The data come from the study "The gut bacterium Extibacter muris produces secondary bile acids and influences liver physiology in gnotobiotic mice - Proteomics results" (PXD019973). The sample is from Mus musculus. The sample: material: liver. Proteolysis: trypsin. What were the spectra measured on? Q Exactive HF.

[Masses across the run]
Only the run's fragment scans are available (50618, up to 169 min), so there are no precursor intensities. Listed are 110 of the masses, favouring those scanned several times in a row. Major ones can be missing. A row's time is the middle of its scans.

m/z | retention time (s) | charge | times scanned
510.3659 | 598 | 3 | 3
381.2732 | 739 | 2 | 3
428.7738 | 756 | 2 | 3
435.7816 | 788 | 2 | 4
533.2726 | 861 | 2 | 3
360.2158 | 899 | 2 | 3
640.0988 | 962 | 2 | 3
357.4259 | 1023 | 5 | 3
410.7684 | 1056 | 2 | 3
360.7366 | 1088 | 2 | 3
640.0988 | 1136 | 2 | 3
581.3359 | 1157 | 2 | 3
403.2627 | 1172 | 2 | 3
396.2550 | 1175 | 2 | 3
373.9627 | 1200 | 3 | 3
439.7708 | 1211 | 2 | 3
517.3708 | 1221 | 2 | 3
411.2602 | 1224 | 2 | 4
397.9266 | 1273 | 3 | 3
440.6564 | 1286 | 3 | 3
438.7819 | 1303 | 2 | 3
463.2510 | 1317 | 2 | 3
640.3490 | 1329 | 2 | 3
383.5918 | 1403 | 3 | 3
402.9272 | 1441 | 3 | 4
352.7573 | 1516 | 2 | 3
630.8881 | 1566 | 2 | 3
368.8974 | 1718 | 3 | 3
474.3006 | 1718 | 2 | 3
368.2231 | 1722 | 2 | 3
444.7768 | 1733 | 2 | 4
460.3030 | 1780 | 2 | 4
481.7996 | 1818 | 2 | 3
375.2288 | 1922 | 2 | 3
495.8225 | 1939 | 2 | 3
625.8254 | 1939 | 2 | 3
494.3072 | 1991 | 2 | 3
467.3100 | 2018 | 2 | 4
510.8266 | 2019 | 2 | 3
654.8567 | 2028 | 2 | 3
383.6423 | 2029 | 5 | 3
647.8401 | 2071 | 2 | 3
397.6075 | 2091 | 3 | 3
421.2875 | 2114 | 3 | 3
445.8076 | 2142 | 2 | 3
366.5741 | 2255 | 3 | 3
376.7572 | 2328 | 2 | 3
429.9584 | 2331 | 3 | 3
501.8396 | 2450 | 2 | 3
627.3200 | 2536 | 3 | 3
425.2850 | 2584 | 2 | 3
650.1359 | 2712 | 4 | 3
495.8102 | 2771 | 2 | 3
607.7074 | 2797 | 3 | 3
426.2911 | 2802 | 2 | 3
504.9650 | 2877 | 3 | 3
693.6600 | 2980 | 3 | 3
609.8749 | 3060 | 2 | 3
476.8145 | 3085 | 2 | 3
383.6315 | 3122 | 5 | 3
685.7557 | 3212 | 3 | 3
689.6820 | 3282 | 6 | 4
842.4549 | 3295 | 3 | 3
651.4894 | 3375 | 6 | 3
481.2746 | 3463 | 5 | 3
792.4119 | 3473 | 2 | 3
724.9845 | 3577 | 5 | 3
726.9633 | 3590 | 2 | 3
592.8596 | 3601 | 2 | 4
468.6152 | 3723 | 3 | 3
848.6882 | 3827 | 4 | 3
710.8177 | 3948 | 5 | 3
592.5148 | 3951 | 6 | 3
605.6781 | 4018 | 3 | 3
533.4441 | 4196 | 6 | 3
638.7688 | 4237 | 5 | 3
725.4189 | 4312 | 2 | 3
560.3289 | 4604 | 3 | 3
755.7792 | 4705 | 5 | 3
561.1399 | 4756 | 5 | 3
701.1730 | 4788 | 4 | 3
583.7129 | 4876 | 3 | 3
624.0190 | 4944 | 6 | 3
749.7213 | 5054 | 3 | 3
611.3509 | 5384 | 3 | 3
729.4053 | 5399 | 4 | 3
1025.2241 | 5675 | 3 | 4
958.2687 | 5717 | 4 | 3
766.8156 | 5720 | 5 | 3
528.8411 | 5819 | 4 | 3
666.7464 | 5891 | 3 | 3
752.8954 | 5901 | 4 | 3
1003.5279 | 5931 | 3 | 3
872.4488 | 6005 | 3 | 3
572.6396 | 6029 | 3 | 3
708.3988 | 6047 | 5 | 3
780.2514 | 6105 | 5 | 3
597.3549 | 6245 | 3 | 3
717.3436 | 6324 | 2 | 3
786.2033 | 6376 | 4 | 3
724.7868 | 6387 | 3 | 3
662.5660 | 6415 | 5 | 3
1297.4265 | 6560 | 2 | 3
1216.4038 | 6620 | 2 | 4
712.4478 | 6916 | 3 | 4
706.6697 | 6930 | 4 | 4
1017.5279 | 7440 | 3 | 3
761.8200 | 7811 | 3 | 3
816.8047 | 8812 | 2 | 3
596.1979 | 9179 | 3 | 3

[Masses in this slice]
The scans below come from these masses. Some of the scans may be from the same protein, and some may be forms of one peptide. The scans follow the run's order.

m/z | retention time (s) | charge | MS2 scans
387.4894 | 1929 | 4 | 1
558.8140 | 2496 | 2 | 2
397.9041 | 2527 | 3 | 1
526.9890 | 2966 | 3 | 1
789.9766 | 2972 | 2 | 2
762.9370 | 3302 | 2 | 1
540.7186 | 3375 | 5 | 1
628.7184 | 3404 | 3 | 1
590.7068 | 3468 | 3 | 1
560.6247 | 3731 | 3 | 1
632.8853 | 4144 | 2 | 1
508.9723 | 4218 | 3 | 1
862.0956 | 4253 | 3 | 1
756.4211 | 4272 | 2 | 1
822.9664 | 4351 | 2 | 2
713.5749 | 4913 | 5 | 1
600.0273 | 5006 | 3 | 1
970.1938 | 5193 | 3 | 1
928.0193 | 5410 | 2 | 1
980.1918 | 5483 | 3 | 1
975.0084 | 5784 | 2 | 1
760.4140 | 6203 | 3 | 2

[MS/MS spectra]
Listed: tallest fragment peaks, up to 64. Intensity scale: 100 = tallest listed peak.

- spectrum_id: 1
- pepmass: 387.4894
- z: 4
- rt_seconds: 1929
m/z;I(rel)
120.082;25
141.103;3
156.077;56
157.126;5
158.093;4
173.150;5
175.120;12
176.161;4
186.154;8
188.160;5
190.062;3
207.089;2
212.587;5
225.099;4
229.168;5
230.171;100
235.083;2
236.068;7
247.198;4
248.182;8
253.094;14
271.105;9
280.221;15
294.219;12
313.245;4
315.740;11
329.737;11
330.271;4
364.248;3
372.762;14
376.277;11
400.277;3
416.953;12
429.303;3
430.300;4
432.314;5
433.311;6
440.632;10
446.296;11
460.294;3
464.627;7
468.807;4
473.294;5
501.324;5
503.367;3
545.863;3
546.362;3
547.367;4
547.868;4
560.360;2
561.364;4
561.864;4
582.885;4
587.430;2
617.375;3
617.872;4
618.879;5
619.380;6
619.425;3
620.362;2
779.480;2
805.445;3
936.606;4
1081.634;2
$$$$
Peak identities:
| m/z | ion |
|---|---|
| 156.077 | y1 |
| 271.105 | y2 |
| 587.430 | b1 |
| 294.219 | b1(2+) |
| 329.737 | b2(2+) |
| 460.294 | b4(2+) |
| 464.627 | b6(3+) |
| 253.094 | y2-H2O |
| 619.380 | int NFK[TMT6plex] |
| 620.362 | int FK[TMT6plex]D |
| 120.082 | Imm-F |
| 230.171 | tag ion |
Assignment: [TMT6plex]-K[TMT6plex]ANFK[TMT6plex]DH - near certain, 98%
Protein: Enoyl-CoA hydratase, mitochondrial (Echs1, Q8BH95)

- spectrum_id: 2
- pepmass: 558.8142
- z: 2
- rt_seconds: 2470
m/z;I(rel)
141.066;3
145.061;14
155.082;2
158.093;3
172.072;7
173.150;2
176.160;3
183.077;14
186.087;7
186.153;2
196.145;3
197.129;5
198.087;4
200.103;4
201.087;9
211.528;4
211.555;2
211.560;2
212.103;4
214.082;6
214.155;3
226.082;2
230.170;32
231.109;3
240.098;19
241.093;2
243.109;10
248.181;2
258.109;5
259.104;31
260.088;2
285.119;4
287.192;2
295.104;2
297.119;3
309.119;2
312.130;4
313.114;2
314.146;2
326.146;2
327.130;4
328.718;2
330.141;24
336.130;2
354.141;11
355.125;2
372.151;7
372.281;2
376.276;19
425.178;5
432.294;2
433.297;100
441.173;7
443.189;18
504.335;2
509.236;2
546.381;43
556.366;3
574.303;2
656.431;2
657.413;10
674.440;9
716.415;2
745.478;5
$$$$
Peak identities:
| m/z | ion |
|---|---|
| 376.276 | y1 |
| 433.297 | y2 |
| 546.381 | y3 |
| 674.440 | y4 |
| 745.478 | y5 |
| 201.087 | b2 |
| 258.109 | b3 |
| 372.151 | b4 |
| 443.189 | b5 |
| 656.431 | y4-H2O |
| 657.413 | y4-NH3 |
| 183.077 | b2-H2O |
| 240.098 | b3-H2O |
| 354.141 | b4-H2O |
| 355.125 | b4-NH3 |
| 425.178 | b5-H2O |
| 145.061 | int SG |
| 158.093 | int NA-CO |
| 172.072 | int GN |
| 186.087 | int NA |
| 200.103 | int AQ |
| 241.093 | int SGN-H2O |
| 243.109 | int GNA |
| 259.104 | int SGN |
| 314.146 | int NAQ |
| 330.141 | int SGNA |
| 230.170 | tag ion |
Assignment: [Acetyl]-ASGNAQIGK[TMT6plex] - near certain, 99%
Protein: Peroxiredoxin-2 (Prdx2, Q61171)

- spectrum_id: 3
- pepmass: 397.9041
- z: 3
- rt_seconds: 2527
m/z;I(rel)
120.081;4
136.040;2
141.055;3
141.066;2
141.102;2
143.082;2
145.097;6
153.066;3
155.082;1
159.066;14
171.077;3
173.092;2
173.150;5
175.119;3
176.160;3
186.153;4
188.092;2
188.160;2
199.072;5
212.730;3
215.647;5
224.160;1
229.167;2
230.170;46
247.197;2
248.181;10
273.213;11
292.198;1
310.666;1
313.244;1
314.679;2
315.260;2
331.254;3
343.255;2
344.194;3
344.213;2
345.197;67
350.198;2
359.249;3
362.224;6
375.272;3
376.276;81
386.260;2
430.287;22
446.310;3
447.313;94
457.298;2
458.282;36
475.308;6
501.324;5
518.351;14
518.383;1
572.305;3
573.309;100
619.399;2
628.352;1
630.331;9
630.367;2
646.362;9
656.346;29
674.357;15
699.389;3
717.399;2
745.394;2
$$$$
Peak identities:
| m/z | ion |
|---|---|
| 376.276 | y1 |
| 447.313 | y2 |
| 224.160 | y2(2+) |
| 518.351 | y3 |
| 619.399 | y4 |
| 345.197 | b1 |
| 458.282 | b2 |
| 573.309 | b3 |
| 674.357 | b4 |
| 745.394 | b5 |
| 359.249 | y1-NH3 |
| 215.647 | y2-NH3(2+) |
| 501.324 | y3-NH3 |
| 717.399 | y5-NH3 |
| 656.346 | b4-H2O |
| 430.287 | a2 |
| 646.362 | a4 |
| 143.082 | int AA |
| 145.097 | int TA-CO |
| 155.082 | int TA-H2O |
| 173.092 | int TA |
| 230.170 | tag ion |
Assignment: [TMT6plex]-DIDTAAK[TMT6plex] - near certain, 99%
Protein: ATP synthase F(0) complex subunit C1, mitochondrial (Atp5mc1, Q9CR84) (or a close relative)

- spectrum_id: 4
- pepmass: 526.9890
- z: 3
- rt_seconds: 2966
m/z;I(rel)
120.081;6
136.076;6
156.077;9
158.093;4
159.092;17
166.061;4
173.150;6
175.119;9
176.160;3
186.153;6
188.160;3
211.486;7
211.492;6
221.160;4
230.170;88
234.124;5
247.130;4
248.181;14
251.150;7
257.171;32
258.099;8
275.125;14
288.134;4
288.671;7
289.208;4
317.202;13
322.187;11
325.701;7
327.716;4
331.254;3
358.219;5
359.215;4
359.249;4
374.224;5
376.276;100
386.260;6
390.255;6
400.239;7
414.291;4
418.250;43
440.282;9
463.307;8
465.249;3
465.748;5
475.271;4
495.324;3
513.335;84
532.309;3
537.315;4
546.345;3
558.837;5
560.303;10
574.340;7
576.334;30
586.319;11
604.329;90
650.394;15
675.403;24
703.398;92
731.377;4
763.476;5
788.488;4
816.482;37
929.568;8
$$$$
Peak identities:
| m/z | ion |
|---|---|
| 376.276 | y1 |
| 513.335 | y2 |
| 257.171 | y2(2+) |
| 650.394 | y3 |
| 325.701 | y3(2+) |
| 763.476 | y4 |
| 317.202 | b1 |
| 418.250 | b2 |
| 604.329 | b3 |
| 703.398 | b4 |
| 816.482 | b5 |
| 929.568 | b6 |
| 359.249 | y1-NH3 |
| 495.324 | y2-H2O |
| 400.239 | b2-H2O |
| 586.319 | b3-H2O |
| 289.208 | a1 |
| 390.255 | a2 |
| 576.334 | a3 |
| 675.403 | a4 |
| 788.488 | a5 |
| 247.130 | int HH-CO |
| 251.150 | int LH |
| 275.125 | int HH |
| 288.134 | int TW |
| 159.092 | Imm-W |
| 230.170 | tag ion |
Assignment: [TMT6plex]-STWVILHHK[TMT6plex] - near certain, 99%
Protein: Cytochrome b5 (Cyb5a, P56395)

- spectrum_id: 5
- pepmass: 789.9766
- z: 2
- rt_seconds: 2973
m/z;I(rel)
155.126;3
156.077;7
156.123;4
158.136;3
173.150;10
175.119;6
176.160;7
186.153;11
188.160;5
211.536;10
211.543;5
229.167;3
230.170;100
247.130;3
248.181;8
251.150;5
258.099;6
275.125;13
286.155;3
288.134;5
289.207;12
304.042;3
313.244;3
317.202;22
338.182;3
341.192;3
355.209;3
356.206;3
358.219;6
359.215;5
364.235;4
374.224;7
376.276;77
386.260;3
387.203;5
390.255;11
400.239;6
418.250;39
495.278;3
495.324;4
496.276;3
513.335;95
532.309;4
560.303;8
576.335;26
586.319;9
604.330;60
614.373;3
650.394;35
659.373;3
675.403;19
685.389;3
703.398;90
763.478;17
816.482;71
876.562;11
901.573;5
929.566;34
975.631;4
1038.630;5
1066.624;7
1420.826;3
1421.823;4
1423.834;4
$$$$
The same neutral mass as scan 4, at another charge and at about the same time. The peaks in common include that scan's b3, b4, b5, b6, y1, y2, y3 and y4.
Peak identities:
| m/z | ion |
|---|---|
| 376.276 | y1 |
| 513.335 | y2 |
| 650.394 | y3 |
| 763.478 | y4 |
| 876.562 | y5 |
| 975.631 | y6 |
| 317.202 | b1 |
| 418.250 | b2 |
| 604.330 | b3 |
| 703.398 | b4 |
| 816.482 | b5 |
| 929.566 | b6 |
| 1066.624 | b7 |
| 495.324 | y2-H2O |
| 400.239 | b2-H2O |
| 586.319 | b3-H2O |
| 685.389 | b4-H2O |
| 289.207 | a1 |
| 390.255 | a2 |
| 576.335 | a3 |
| 675.403 | a4 |
| 901.573 | a6 |
| 1038.630 | a7 |
| 247.130 | int HH-CO |
| 251.150 | int LH |
| 275.125 | int HH |
| 286.155 | int WV |
| 288.134 | int TW |
| 364.235 | int ILH |
| 387.203 | int TWV |
| 230.170 | tag ion |
Assignment: [TMT6plex]-STWVILHHK[TMT6plex] - near certain, 99%
Protein: Cytochrome b5 (Cyb5a, P56395)

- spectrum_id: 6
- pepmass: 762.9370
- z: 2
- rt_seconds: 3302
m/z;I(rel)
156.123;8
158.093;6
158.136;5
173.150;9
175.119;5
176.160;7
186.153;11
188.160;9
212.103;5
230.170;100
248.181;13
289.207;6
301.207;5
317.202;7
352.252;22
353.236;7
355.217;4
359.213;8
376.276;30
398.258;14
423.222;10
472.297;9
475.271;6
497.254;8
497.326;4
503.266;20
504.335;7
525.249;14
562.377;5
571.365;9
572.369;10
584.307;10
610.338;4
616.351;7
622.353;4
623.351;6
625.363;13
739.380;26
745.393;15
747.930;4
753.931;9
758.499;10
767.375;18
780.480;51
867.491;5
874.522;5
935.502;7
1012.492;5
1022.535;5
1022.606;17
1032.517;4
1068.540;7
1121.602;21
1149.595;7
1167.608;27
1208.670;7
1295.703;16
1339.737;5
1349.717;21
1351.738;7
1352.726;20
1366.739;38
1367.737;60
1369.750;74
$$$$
Peak identities:
| m/z | ion |
|---|---|
| 376.276 | y1 |
| 562.377 | y3 |
| 758.499 | y5 |
| 1022.606 | y7 |
| 1208.670 | y9 |
| 317.202 | b1 |
| 503.266 | b3 |
| 616.351 | b4 |
| 767.375 | b5 |
| 1149.595 | b9 |
| 1032.517 | b8-H2O |
| 289.207 | a1 |
| 475.271 | a3 |
| 739.380 | a5 |
| 1121.602 | a9 |
| 753.931 | prec-H2O(2+) |
| 230.170 | tag ion |
Assignment: [TMT6plex]-SGEIEPVSVK[TMT6plex] and a sodium ion in place of a proton (+21.982 Da), position not fixed by the fragments - very likely, 90%
Protein: 10 kDa heat shock protein, mitochondrial (Hspe1, Q64433)

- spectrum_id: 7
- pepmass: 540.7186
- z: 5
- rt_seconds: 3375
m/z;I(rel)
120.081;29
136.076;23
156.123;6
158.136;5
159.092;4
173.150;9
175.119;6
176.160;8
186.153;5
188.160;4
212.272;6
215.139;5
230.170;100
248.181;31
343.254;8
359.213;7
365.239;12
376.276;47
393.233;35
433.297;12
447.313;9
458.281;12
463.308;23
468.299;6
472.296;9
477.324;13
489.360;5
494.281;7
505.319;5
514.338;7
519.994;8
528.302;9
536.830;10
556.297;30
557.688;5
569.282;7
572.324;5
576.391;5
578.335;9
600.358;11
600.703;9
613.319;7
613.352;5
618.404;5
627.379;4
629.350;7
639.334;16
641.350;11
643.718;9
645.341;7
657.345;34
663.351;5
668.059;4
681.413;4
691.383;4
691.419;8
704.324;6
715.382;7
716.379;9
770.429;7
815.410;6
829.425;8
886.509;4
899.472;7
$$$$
Peak identities:
| m/z | ion |
|---|---|
| 376.276 | y1 |
| 463.308 | y2 |
| 578.335 | y3 |
| 468.299 | y4(2+) |
| 536.830 | y5(2+) |
| 519.994 | y7(3+) |
| 557.688 | y8(3+) |
| 600.703 | y9(3+) |
| 643.718 | y10(3+) |
| 681.413 | y11(3+) |
| 393.233 | b1 |
| 556.297 | b2 |
| 657.345 | b3 |
| 770.429 | b4 |
| 899.472 | b5 |
| 639.334 | b3-H2O |
| 365.239 | a1 |
| 528.302 | a2 |
| 629.350 | a3 |
| 215.139 | int TL |
| 136.076 | Imm-Y |
| 230.170 | tag ion |
Assignment: [TMT6plex]-YYTLEEIQK[TMT6plex]HK[TMT6plex]DSK[TMT6plex] isolated at M+1 - near certain, 99%
Protein: Cytochrome b5 (Cyb5a, P56395)

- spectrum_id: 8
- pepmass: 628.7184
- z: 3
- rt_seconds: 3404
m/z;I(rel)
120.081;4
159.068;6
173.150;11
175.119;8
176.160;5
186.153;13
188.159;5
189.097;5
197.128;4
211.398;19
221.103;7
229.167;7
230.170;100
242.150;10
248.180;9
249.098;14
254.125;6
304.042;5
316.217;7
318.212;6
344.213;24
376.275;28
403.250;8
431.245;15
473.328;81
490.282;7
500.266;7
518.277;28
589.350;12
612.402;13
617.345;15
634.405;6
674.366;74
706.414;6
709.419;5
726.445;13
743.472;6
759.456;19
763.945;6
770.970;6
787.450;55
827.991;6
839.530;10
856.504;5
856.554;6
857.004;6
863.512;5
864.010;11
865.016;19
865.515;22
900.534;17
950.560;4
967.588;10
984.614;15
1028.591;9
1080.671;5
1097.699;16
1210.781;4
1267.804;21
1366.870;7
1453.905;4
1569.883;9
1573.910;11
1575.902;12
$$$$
Peak identities:
| m/z | ion |
|---|---|
| 376.275 | y1 |
| 473.328 | y2 |
| 743.472 | y4 |
| 856.554 | y5 |
| 984.614 | y6 |
| 1097.699 | y7 |
| 1210.781 | y8 |
| 1267.804 | y9 |
| 634.405 | y9(2+) |
| 1366.870 | y10 |
| 1453.905 | y11 |
| 770.970 | y12(2+) |
| 344.213 | b1 |
| 431.245 | b2 |
| 518.277 | b3 |
| 617.345 | b4 |
| 674.366 | b5 |
| 787.450 | b6 |
| 900.534 | b7 |
| 1028.591 | b8 |
| 706.414 | b11(2+) |
| 612.402 | y3-NH3 |
| 726.445 | y4-NH3 |
| 839.530 | y5-NH3 |
| 967.588 | y6-NH3 |
| 1080.671 | y7-NH3 |
| 500.266 | b3-H2O |
| 316.217 | a1 |
| 403.250 | a2 |
| 490.282 | a3 |
| 589.350 | a4 |
| 759.456 | a6 |
| 242.150 | int IQ |
| 230.170 | tag ion |
Assignment: [TMT6plex]-NSSVGLIQLNRPK[TMT6plex] - near certain, 99%
Protein: Enoyl-CoA hydratase, mitochondrial (Echs1, Q8BH95)

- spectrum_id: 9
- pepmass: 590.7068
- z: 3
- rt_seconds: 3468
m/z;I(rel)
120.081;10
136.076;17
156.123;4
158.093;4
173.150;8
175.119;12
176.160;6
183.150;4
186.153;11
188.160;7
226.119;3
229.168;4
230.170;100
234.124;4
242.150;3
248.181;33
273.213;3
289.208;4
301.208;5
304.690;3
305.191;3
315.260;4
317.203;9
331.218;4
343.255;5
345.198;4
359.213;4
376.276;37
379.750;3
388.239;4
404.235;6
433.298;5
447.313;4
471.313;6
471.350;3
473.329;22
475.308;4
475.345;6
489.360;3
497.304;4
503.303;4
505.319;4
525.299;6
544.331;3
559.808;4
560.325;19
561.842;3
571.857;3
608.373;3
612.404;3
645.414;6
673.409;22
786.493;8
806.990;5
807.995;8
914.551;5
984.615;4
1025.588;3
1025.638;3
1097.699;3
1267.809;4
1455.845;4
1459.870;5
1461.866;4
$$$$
Against scan 8, this peptide measures about 114.03 Da lighter. Shared peaks include scan 8's y1, y2, y6, y7 and y9. Shifted by that mass: scan 8's b2 to 317.203 (b1 here), b3 to 404.235 (b2 here), b4 to 503.303 (b3 here), b5 to 560.325 (b4 here), b6 to 673.409 (b5 here).
Peak identities:
| m/z | ion |
|---|---|
| 376.276 | y1 |
| 473.329 | y2 |
| 984.615 | y6 |
| 1097.699 | y7 |
| 1267.809 | y9 |
| 317.203 | b1 |
| 404.235 | b2 |
| 503.303 | b3 |
| 560.325 | b4 |
| 673.409 | b5 |
| 786.493 | b6 |
| 914.551 | b7 |
| 612.404 | y3-NH3 |
| 289.208 | a1 |
| 475.308 | a3 |
| 645.414 | a5 |
| 230.170 | tag ion |
Assignment: [TMT6plex]-SSVGLIQLNRPK[TMT6plex] - near certain, 99%
Protein: Enoyl-CoA hydratase, mitochondrial (Echs1, Q8BH95)

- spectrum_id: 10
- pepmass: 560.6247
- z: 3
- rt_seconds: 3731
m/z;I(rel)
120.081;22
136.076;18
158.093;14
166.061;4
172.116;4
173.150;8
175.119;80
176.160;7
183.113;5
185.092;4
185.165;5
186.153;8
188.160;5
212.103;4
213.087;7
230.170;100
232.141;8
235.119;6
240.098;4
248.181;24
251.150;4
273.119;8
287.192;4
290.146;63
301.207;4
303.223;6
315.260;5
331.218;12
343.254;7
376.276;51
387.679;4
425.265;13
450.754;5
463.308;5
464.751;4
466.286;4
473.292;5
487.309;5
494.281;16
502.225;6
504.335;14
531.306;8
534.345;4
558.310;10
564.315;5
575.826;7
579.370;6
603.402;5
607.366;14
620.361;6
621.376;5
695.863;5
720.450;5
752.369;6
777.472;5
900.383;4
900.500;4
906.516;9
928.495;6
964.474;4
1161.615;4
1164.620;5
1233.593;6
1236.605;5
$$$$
Peak identities:
| m/z | ion |
|---|---|
| 175.119 | y1 |
| 290.146 | y2 |
| 502.225 | y4 |
| 752.369 | y6 |
| 331.218 | b1 |
| 494.281 | b2 |
| 607.366 | b3 |
| 720.450 | b4 |
| 777.472 | b5 |
| 928.495 | b6 |
| 695.863 | b10(2+) |
| 158.093 | y1-NH3 |
| 273.119 | y2-NH3 |
| 303.223 | a1 |
| 466.286 | a2 |
| 579.370 | a3 |
| 900.500 | a6 |
| 136.076 | Imm-Y |
| 230.170 | tag ion |
Assignment: [TMT6plex]-TYIIGELHPDDR with a sodium ion in place of a proton (+21.982 Da) (unlocalised) - very likely, 90%
Protein: Cytochrome b5 (Cyb5a, P56395)

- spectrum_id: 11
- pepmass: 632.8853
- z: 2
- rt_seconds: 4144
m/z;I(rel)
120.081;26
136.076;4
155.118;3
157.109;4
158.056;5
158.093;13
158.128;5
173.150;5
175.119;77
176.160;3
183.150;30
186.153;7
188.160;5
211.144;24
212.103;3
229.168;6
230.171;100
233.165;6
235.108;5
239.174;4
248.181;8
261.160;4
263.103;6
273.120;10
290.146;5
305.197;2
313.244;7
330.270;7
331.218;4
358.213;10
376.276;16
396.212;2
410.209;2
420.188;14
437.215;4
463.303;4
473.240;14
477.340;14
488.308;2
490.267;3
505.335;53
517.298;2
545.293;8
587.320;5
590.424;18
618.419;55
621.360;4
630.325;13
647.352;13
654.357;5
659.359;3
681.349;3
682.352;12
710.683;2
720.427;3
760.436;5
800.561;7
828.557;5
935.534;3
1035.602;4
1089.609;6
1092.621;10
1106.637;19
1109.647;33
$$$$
Peak identities:
| m/z | ion |
|---|---|
| 175.119 | y1 |
| 290.146 | y2 |
| 437.215 | y3 |
| 647.352 | y5 |
| 760.436 | y6 |
| 505.335 | b2 |
| 618.419 | b3 |
| 828.557 | b5 |
| 157.109 | y1-H2O |
| 158.093 | y1-NH3 |
| 273.120 | y2-NH3 |
| 420.188 | y3-NH3 |
| 630.325 | y5-NH3 |
| 330.270 | a1 |
| 477.340 | a2 |
| 590.424 | a3 |
| 800.561 | a5 |
| 183.150 | int LP-CO |
| 211.144 | int LP |
| 233.165 | int FL-CO |
| 235.108 | int FD-CO |
| 261.160 | int FL |
| 263.103 | int FD |
| 358.213 | int FLP |
| 473.240 | int PLFD |
| 120.081 | Imm-F |
| 230.171 | tag ion |
Assignment: K[TMT6plex]FLPLFDR - toss-up, 45% / [TMT6plex]-KFLPLFDR - long shot, 20% / none of these - long shot, 35%
The peaks do not settle the modification site.
Protein: 10 kDa heat shock protein, mitochondrial (Hspe1, Q64433), if the peptide is right

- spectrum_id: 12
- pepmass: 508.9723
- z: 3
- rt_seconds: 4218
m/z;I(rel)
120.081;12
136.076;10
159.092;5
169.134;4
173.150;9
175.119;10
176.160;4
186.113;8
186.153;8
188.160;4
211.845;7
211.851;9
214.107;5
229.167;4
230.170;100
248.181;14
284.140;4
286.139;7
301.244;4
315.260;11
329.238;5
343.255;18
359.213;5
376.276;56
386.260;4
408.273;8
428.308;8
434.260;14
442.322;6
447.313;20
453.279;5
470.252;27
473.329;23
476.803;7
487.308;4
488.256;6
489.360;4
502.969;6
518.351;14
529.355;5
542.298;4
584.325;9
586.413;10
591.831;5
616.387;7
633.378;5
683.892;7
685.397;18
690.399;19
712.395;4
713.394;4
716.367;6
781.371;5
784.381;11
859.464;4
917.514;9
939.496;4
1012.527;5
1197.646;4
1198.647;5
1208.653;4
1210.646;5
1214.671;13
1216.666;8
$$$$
Peak identities:
| m/z | ion |
|---|---|
| 376.276 | y1 |
| 473.329 | y2 |
| 586.413 | y3 |
| 542.298 | y8(2+) |
| 591.831 | y9(2+) |
| 343.255 | b1 |
| 442.322 | b2 |
| 529.355 | b3 |
| 616.387 | b4 |
| 939.496 | b7 |
| 315.260 | a1 |
| 502.969 | prec-H2O(3+) |
| 230.170 | tag ion |
Assignment: [TMT6plex]-LVSSVSDLPK[TMT6plex] with a sodium ion in place of a proton (+21.982 Da) (unlocalised) - very likely, 90%
Protein: Hydroxymethylglutaryl-CoA synthase, mitochondrial (Hmgcs2, P54869)

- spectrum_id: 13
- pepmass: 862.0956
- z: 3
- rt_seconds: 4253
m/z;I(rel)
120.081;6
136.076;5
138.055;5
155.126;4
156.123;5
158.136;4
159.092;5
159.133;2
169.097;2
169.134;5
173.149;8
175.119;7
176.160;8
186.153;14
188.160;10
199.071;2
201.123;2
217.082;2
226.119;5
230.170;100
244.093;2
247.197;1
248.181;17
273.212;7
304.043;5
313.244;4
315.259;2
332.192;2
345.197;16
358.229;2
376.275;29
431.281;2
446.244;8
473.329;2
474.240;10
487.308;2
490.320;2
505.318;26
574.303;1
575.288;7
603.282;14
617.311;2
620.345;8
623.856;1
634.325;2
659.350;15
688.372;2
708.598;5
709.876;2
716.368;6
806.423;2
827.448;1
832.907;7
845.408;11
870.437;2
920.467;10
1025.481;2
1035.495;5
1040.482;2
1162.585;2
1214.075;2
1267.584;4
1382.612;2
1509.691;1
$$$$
Peak identities:
| m/z | ion |
|---|---|
| 376.275 | y1 |
| 505.318 | y2 |
| 620.345 | y3 |
| 806.423 | y4 |
| 920.467 | y5 |
| 1035.495 | y6 |
| 1267.584 | y8 |
| 1382.612 | y9 |
| 870.437 | y10(2+) |
| 345.197 | b1 |
| 474.240 | b2 |
| 603.282 | b3 |
| 716.368 | b4 |
| 845.408 | b5 |
| 659.350 | b7(2+) |
| 709.876 | b8(2+) |
| 832.907 | b10(2+) |
| 1040.482 | b13(2+) |
| 487.308 | y2-H2O |
| 446.244 | a2 |
| 575.288 | a3 |
| 688.372 | a4 |
| 199.071 | int DT-H2O |
| 217.082 | int DT |
| 159.092 | Imm-W |
| 230.170 | tag ion |
Assignment: [TMT6plex]-DEELEK[TMT6plex]DTMDNWDEK[TMT6plex] - near certain, 99%
Protein: Zinc finger CCCH domain-containing protein 15 (Zc3h15, Q3TIV5)

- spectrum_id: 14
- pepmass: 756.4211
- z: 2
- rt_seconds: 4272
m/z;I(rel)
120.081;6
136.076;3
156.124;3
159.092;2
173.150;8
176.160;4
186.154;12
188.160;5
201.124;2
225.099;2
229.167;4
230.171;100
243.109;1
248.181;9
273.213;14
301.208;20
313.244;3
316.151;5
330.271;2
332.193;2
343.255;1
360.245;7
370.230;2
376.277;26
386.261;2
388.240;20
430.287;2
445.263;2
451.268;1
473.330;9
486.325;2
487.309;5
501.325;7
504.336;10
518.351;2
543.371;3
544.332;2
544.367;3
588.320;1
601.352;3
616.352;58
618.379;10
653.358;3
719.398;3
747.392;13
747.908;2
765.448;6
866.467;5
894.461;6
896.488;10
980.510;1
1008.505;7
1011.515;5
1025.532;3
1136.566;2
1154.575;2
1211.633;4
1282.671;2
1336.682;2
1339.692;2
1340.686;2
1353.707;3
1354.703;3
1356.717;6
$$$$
Peak identities:
| m/z | ion |
|---|---|
| 376.277 | y1 |
| 504.336 | y2 |
| 618.379 | y3 |
| 765.448 | y4 |
| 896.488 | y5 |
| 1011.515 | y6 |
| 1211.633 | y8 |
| 301.208 | b1 |
| 388.240 | b2 |
| 501.325 | b3 |
| 616.352 | b4 |
| 747.392 | b5 |
| 894.461 | b6 |
| 1008.505 | b7 |
| 1136.566 | b8 |
| 486.325 | y2-H2O |
| 487.309 | y2-NH3 |
| 601.352 | y3-NH3 |
| 370.230 | b2-H2O |
| 273.213 | a1 |
| 360.245 | a2 |
| 473.330 | a3 |
| 719.398 | a5 |
| 866.467 | a6 |
| 980.510 | a7 |
| 747.908 | prec-NH3(2+) |
| 201.124 | int SL |
| 243.109 | int NQ |
| 316.151 | int SLD |
| 120.081 | Imm-F |
| 230.171 | tag ion |
Assignment: [TMT6plex]-ASLDMFNQK[TMT6plex] - near certain, 99%
Protein: Hydroxymethylglutaryl-CoA synthase, mitochondrial (Hmgcs2, P54869)

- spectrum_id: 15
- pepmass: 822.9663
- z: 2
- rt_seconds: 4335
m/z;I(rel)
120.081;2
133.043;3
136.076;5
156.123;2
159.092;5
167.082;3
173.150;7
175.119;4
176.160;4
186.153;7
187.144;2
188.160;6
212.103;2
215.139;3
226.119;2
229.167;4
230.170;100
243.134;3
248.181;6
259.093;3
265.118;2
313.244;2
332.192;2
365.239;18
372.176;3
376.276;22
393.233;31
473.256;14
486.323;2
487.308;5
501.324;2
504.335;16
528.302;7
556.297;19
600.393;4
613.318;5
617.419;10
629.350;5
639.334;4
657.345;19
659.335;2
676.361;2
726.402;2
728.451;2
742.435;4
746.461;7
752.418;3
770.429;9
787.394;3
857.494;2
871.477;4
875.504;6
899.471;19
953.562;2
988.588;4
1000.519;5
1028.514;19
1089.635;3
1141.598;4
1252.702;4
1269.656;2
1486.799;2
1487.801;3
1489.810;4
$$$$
Peak identities:
| m/z | ion |
|---|---|
| 376.276 | y1 |
| 504.335 | y2 |
| 617.419 | y3 |
| 746.461 | y4 |
| 875.504 | y5 |
| 988.588 | y6 |
| 1089.635 | y7 |
| 1252.702 | y8 |
| 393.233 | b1 |
| 556.297 | b2 |
| 657.345 | b3 |
| 770.429 | b4 |
| 899.471 | b5 |
| 1028.514 | b6 |
| 1141.598 | b7 |
| 1269.656 | b8 |
| 486.323 | y2-H2O |
| 487.308 | y2-NH3 |
| 600.393 | y3-NH3 |
| 728.451 | y4-H2O |
| 857.494 | y5-H2O |
| 639.334 | b3-H2O |
| 752.418 | b4-H2O |
| 365.239 | a1 |
| 528.302 | a2 |
| 629.350 | a3 |
| 742.435 | a4 |
| 871.477 | a5 |
| 1000.519 | a6 |
| 187.144 | int TL-CO |
| 215.139 | int TL |
| 243.134 | int LE |
| 259.093 | int EE |
| 265.118 | int YT |
| 372.176 | int LEE |
| 136.076 | Imm-Y |
| 230.170 | tag ion |
Assignment: [TMT6plex]-YYTLEEIQK[TMT6plex] - near certain, 99%
Protein: Cytochrome b5 (Cyb5a, P56395)

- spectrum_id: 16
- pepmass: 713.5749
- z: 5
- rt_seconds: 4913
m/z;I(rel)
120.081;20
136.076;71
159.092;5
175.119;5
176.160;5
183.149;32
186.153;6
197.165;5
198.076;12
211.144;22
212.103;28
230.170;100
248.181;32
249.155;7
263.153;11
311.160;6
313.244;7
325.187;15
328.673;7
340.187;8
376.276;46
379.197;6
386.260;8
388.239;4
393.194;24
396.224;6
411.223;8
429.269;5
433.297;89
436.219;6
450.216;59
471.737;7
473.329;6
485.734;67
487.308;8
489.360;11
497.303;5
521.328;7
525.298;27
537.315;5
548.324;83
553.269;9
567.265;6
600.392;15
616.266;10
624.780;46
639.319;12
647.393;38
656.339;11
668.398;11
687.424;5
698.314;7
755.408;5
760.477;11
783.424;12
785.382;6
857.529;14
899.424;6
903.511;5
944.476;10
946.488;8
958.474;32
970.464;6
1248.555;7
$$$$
Peak identities:
| m/z | ion |
|---|---|
| 376.276 | y1 |
| 433.297 | y2 |
| 548.324 | y3 |
| 647.393 | y4 |
| 760.477 | y5 |
| 857.529 | y6 |
| 429.269 | y6(2+) |
| 388.239 | b2 |
| 525.298 | b3 |
| 263.153 | b3(2+) |
| 656.339 | b4 |
| 328.673 | b4(2+) |
| 785.382 | b5 |
| 393.194 | b5(2+) |
| 899.424 | b6 |
| 450.216 | b6(2+) |
| 970.464 | b7 |
| 485.734 | b7(2+) |
| 567.265 | b8(2+) |
| 1248.555 | b9 |
| 624.780 | b9(2+) |
| 698.314 | b10(2+) |
| 958.474 | b12(2+) |
| 639.319 | b12(3+) |
| 616.266 | b9-NH3(2+) |
| 497.303 | a3 |
| 183.149 | int PL-CO |
| 211.144 | int PL |
| 521.328 | int YK[TMT6plex] |
| 668.398 | int FYK[TMT6plex] |
| 783.424 | int DFYK[TMT6plex] |
| 120.081 | Imm-F |
| 136.076 | Imm-Y |
| 230.170 | tag ion |
Assignment: [TMT6plex]-GTHMENAYDFYK[TMT6plex]P[Oxidation]NLASEYPLVDGK[TMT6plex] isolated at M+1 - very likely, 90%
Protein: Hydroxymethylglutaryl-CoA synthase, mitochondrial (Hmgcs2, P54869)

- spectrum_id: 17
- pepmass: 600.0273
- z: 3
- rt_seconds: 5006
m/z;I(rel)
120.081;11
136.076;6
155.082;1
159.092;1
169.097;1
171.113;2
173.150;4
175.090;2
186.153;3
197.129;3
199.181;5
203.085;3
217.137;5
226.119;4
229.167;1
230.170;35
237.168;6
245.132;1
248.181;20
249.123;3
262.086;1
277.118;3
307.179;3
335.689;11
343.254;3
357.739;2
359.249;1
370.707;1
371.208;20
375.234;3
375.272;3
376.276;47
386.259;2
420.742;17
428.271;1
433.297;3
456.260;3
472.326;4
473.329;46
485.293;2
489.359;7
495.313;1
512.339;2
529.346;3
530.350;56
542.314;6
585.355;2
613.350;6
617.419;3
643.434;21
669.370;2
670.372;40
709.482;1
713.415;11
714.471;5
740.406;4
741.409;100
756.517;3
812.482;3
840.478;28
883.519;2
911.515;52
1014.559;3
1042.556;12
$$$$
Peak identities:
| m/z | ion |
|---|---|
| 376.276 | y1 |
| 473.329 | y2 |
| 237.168 | y2(2+) |
| 530.350 | y3 |
| 643.434 | y4 |
| 756.517 | y5 |
| 428.271 | b2 |
| 485.293 | b3 |
| 542.314 | b4 |
| 613.350 | b5 |
| 670.372 | b6 |
| 741.409 | b7 |
| 840.478 | b8 |
| 911.515 | b9 |
| 1042.556 | b10 |
| 359.249 | y1-NH3 |
| 512.339 | y3-H2O |
| 585.355 | a5 |
| 713.415 | a7 |
| 812.482 | a8 |
| 883.519 | a9 |
| 1014.559 | a10 |
| 155.082 | int GP |
| 171.113 | int AV |
| 175.090 | int AM-CO |
| 203.085 | int AM |
| 217.137 | int ML-CO |
| 245.132 | int ML |
| 230.170 | tag ion |
Assignment: [TMT6plex]-PTGGAGAVAMLIGPK[TMT6plex] - near certain, 99%
Protein: Hydroxymethylglutaryl-CoA synthase, mitochondrial (Hmgcs2, P54869)

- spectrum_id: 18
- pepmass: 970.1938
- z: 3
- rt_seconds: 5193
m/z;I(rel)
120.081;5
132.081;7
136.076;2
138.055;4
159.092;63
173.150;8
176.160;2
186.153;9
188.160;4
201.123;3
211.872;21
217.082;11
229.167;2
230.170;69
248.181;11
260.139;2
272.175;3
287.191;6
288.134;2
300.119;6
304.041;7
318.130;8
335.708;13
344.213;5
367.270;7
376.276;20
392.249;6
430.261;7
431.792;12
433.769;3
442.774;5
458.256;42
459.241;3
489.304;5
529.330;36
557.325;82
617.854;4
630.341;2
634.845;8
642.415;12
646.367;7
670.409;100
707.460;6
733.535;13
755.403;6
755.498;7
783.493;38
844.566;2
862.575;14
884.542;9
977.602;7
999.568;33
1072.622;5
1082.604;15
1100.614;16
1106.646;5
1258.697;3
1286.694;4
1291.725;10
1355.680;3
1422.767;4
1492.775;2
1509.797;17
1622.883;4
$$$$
Peak identities:
| m/z | ion |
|---|---|
| 376.276 | y1 |
| 733.535 | y2 |
| 367.270 | y2(2+) |
| 862.575 | y3 |
| 431.792 | y3(2+) |
| 977.602 | y4 |
| 489.304 | y4(2+) |
| 1106.646 | y5 |
| 617.854 | y6(2+) |
| 1291.725 | y7 |
| 646.367 | y7(2+) |
| 1422.767 | y8 |
| 1509.797 | y9 |
| 755.403 | y9(2+) |
| 1622.883 | y10 |
| 287.191 | b1 |
| 344.213 | b2 |
| 458.256 | b3 |
| 557.325 | b4 |
| 670.409 | b5 |
| 783.493 | b6 |
| 884.542 | b7 |
| 999.568 | b8 |
| 1100.614 | b9 |
| 1286.694 | b10 |
| 844.566 | y3-H2O |
| 1492.775 | y9-NH3 |
| 1082.604 | b9-H2O |
| 430.261 | a3 |
| 529.330 | a4 |
| 642.415 | a5 |
| 755.498 | a6 |
| 1072.622 | a9 |
| 1258.697 | a10 |
| 201.123 | int IS |
| 217.082 | int TD |
| 260.139 | int TW-CO |
| 288.134 | int TW |
| 300.119 | int TDT-H2O |
| 318.130 | int TDT |
| 159.092 | Imm-W |
| 230.170 | tag ion |
Assignment: [TMT6plex]-GGNVLITDTWISMGQEDEK[TMT6plex]K[TMT6plex] - near certain, 99%
Protein: Ornithine transcarbamylase, mitochondrial (Otc, P11725)

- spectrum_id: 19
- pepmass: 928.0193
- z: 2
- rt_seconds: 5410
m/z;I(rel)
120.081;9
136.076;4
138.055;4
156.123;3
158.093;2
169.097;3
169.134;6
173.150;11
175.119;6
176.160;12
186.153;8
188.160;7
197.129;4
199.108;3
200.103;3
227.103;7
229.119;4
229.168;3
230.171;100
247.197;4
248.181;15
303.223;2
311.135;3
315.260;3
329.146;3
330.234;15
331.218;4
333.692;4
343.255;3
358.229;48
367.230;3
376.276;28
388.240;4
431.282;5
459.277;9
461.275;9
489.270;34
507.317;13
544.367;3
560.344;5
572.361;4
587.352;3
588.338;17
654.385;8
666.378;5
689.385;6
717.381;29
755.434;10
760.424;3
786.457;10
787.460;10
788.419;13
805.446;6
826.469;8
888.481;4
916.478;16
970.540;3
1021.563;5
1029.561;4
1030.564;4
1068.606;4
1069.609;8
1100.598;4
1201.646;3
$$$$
Peak identities:
| m/z | ion |
|---|---|
| 376.276 | y1 |
| 507.317 | y2 |
| 654.385 | y3 |
| 755.434 | y4 |
| 826.469 | y5 |
| 358.229 | b1 |
| 489.270 | b2 |
| 588.338 | b3 |
| 717.381 | b4 |
| 788.419 | b5 |
| 916.478 | b6 |
| 1029.561 | b7 |
| 1100.598 | b8 |
| 1201.646 | b9 |
| 330.234 | a1 |
| 461.275 | a2 |
| 560.344 | a3 |
| 689.385 | a4 |
| 760.424 | a5 |
| 888.481 | a6 |
| 200.103 | int AQ |
| 229.119 | int VE |
| 311.135 | int EAQ-H2O |
| 329.146 | int EAQ |
| 120.081 | Imm-F |
| 230.171 | tag ion |
| 1030.564 | b7 13C |
Assignment: [TMT6plex]-QMVEAQLATFMK[TMT6plex] - near certain, 99%
Protein: Protein S100-A9 (S100a9, P31725)
Likely also present: [TMT6plex]-TGAIVDVPVGEELLGR, charge 2, m/z 927.53; its peaks: y1 175.119, b2 388.240, b3 459.277, b4 572.361, y5 587.352, b6 786.457, y10 1068.606

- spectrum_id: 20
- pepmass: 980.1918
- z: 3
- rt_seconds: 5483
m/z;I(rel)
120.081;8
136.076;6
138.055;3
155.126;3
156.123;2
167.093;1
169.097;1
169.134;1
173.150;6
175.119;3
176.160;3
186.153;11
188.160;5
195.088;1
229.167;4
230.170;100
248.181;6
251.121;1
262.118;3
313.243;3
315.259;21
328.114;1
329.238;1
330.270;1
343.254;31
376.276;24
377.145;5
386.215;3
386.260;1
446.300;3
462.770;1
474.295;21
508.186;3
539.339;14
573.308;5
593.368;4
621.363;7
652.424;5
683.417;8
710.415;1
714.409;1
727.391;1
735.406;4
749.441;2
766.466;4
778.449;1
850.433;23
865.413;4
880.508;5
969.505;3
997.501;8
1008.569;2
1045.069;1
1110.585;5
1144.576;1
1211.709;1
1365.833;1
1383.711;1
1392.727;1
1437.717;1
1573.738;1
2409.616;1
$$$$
Peak identities:
| m/z | ion |
|---|---|
| 376.276 | y1 |
| 539.339 | y2 |
| 652.424 | y3 |
| 766.466 | y4 |
| 880.508 | y5 |
| 1008.569 | y6 |
| 1365.833 | y7 |
| 683.417 | y7(2+) |
| 1045.069 | y14(2+) |
| 343.254 | b1 |
| 474.295 | b2 |
| 621.363 | b3 |
| 735.406 | b4 |
| 850.433 | b5 |
| 997.501 | b6 |
| 1110.585 | b7 |
| 1573.738 | b12 |
| 749.441 | y4-NH3 |
| 315.259 | a1 |
| 446.300 | a2 |
| 593.368 | a3 |
| 969.505 | a6 |
| 262.118 | int FN |
| 377.145 | int FND |
| 508.186 | int MFND |
| 714.409 | int K[TMT6plex]QNN |
| 120.081 | Imm-F |
| 136.076 | Imm-Y |
| 230.170 | tag ion |
Assignment: [TMT6plex]-LMFNDFLSSSSDK[TMT6plex]QNNLYK[TMT6plex] - near certain, 99%
Protein: Hydroxymethylglutaryl-CoA synthase, mitochondrial (Hmgcs2, P54869)

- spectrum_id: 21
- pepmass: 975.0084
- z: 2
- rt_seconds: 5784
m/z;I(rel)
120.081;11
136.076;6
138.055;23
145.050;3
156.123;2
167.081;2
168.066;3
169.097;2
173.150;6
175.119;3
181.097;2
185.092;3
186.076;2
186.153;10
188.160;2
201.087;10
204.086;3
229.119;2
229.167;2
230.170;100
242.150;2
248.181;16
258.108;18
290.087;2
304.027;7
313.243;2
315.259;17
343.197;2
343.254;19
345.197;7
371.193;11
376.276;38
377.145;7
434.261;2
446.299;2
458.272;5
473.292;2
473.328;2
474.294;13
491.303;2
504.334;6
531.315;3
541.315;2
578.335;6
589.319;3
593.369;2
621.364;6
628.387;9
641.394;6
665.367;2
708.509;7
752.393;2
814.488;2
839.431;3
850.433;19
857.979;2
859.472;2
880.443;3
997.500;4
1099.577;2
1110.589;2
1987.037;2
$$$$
Relative to scan 20, this peptide measures about 989.55 Da lighter. Recurring here: that scan's b1, b2, b3, b5, b6, b7 and y1.
Peak identities:
| m/z | ion |
|---|---|
| 376.276 | y1 |
| 491.303 | y2 |
| 578.335 | y3 |
| 665.367 | y4 |
| 752.393 | y5 |
| 839.431 | y6 |
| 1099.577 | y8 |
| 343.254 | b1 |
| 474.294 | b2 |
| 621.364 | b3 |
| 850.433 | b5 |
| 997.500 | b6 |
| 1110.589 | b7 |
| 473.292 | y2-H2O |
| 315.259 | a1 |
| 446.299 | a2 |
| 593.369 | a3 |
| 377.145 | int FND |
| 120.081 | Imm-F |
| 230.170 | tag ion |
Assignment: [TMT6plex]-LMFNDFLSSSSDK[TMT6plex] - near certain, 99%
Protein: Hydroxymethylglutaryl-CoA synthase, mitochondrial (Hmgcs2, P54869)

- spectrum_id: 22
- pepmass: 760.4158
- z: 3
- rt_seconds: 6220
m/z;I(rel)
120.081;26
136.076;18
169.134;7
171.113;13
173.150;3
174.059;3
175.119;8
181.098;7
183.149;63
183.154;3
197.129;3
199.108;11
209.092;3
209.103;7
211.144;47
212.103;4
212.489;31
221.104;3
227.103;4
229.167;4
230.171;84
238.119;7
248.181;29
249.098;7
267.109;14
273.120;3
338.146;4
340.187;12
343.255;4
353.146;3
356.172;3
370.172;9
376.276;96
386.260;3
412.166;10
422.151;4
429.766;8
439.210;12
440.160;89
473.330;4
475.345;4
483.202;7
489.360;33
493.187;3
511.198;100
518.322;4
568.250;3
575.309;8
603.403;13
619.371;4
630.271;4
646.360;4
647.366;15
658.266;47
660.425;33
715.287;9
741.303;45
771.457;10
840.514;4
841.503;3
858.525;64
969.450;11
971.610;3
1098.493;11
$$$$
Peak identities:
| m/z | ion |
|---|---|
| 376.276 | y1 |
| 489.360 | y2 |
| 603.403 | y3 |
| 660.425 | y4 |
| 858.525 | y6 |
| 429.766 | y6(2+) |
| 971.610 | y7 |
| 174.059 | b1 |
| 440.160 | b3 |
| 511.198 | b4 |
| 658.266 | b5 |
| 969.450 | b8 |
| 1098.493 | b9 |
| 840.514 | y6-H2O |
| 841.503 | y6-NH3 |
| 422.151 | b3-H2O |
| 493.187 | b4-H2O |
| 741.303 | b6-H2O |
| 412.166 | a3 |
| 483.202 | a4 |
| 630.271 | a5 |
| 171.113 | int TP-CO |
| 181.098 | int TP-H2O |
| 183.149 | int PL-CO |
| 199.108 | int TP |
| 209.092 | int EP-H2O |
| 209.103 | int HA |
| 211.144 | int PL |
| 227.103 | int EP |
| 249.098 | int EH-H2O |
| 267.109 | int EH |
| 273.120 | int TGN |
| 338.146 | int EHA |
| 340.187 | int PLE |
| 356.172 | int HAF |
| 370.172 | int PTGN |
| 120.081 | Imm-F |
| 230.171 | tag ion |
Assignment: [Acetyl]-MEHAFTPLEPLLPTGNLK[TMT6plex] - near certain, 99%
Protein: Thiamine pyrophosphokinase 1 (Tpk1, Q9R0M5)

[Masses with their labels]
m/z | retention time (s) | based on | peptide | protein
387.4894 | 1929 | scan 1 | [TMT6plex]-K[TMT6plex]ANFK[TMT6plex]DH | Echs1
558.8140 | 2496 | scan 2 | [Acetyl]-ASGNAQIGK[TMT6plex] | Prdx2
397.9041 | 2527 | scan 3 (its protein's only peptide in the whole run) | [TMT6plex]-DIDTAAK[TMT6plex] | Atp5mc1 (or a close relative) (rests on one peptide)
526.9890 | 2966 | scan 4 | [TMT6plex]-STWVILHHK[TMT6plex] | Cyb5a
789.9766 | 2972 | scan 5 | [TMT6plex]-STWVILHHK[TMT6plex] | Cyb5a
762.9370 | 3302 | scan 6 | [TMT6plex]-SGEIEPVSVK[TMT6plex] and a sodium ion in place of a proton (+21.982 Da), position not fixed by the fragments | Hspe1
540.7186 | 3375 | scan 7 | [TMT6plex]-YYTLEEIQK[TMT6plex]HK[TMT6plex]DSK[TMT6plex] isolated at M+1 | Cyb5a
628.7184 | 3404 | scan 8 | [TMT6plex]-NSSVGLIQLNRPK[TMT6plex] | Echs1
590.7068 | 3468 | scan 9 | [TMT6plex]-SSVGLIQLNRPK[TMT6plex] | Echs1
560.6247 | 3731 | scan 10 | [TMT6plex]-TYIIGELHPDDR with a sodium ion in place of a proton (+21.982 Da) (unlocalised) | Cyb5a
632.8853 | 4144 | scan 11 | K[TMT6plex]FLPLFDR (only a guess) | Hspe1, if the peptide is right
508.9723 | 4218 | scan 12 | [TMT6plex]-LVSSVSDLPK[TMT6plex] and a sodium ion in place of a proton (+21.982 Da), position not fixed by the fragments | Hmgcs2
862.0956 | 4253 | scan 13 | [TMT6plex]-DEELEK[TMT6plex]DTMDNWDEK[TMT6plex] | Zc3h15
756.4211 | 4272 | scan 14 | [TMT6plex]-ASLDMFNQK[TMT6plex] | Hmgcs2
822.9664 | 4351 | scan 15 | [TMT6plex]-YYTLEEIQK[TMT6plex] | Cyb5a
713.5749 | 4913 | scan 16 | [TMT6plex]-GTHMENAYDFYK[TMT6plex]P[Oxidation]NLASEYPLVDGK[TMT6plex] isolated at M+1 | Hmgcs2
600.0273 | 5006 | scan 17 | [TMT6plex]-PTGGAGAVAMLIGPK[TMT6plex] | Hmgcs2
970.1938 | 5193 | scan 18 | [TMT6plex]-GGNVLITDTWISMGQEDEK[TMT6plex]K[TMT6plex] | Otc
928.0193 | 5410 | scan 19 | [TMT6plex]-QMVEAQLATFMK[TMT6plex] | S100a9
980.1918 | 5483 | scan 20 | [TMT6plex]-LMFNDFLSSSSDK[TMT6plex]QNNLYK[TMT6plex] | Hmgcs2
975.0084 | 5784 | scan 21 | [TMT6plex]-LMFNDFLSSSSDK[TMT6plex] | Hmgcs2
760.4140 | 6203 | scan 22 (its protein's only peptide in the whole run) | [Acetyl]-MEHAFTPLEPLLPTGNLK[TMT6plex] | Tpk1 (rests on one peptide)

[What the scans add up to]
- Scans 1, 8 and 9: 3 peptides of Enoyl-CoA hydratase, mitochondrial (Echs1, Q8BH95). These scans cover residues 44-56 and 284-290 of its 290 residues.
- Scans 4, 5, 7, 10 and 15: 4 peptides of Cytochrome b5 (Cyb5a, P56395). These scans cover residues 11-33 and 78-89 of its 134 residues.
- Scans 12, 14, 16, 17, 20 and 21: 6 peptides of Hydroxymethylglutaryl-CoA synthase, mitochondrial (Hmgcs2, P54869). These scans cover residues 207-221, 232-256, 315-333, 359-367 and 438-447 of its 508 residues.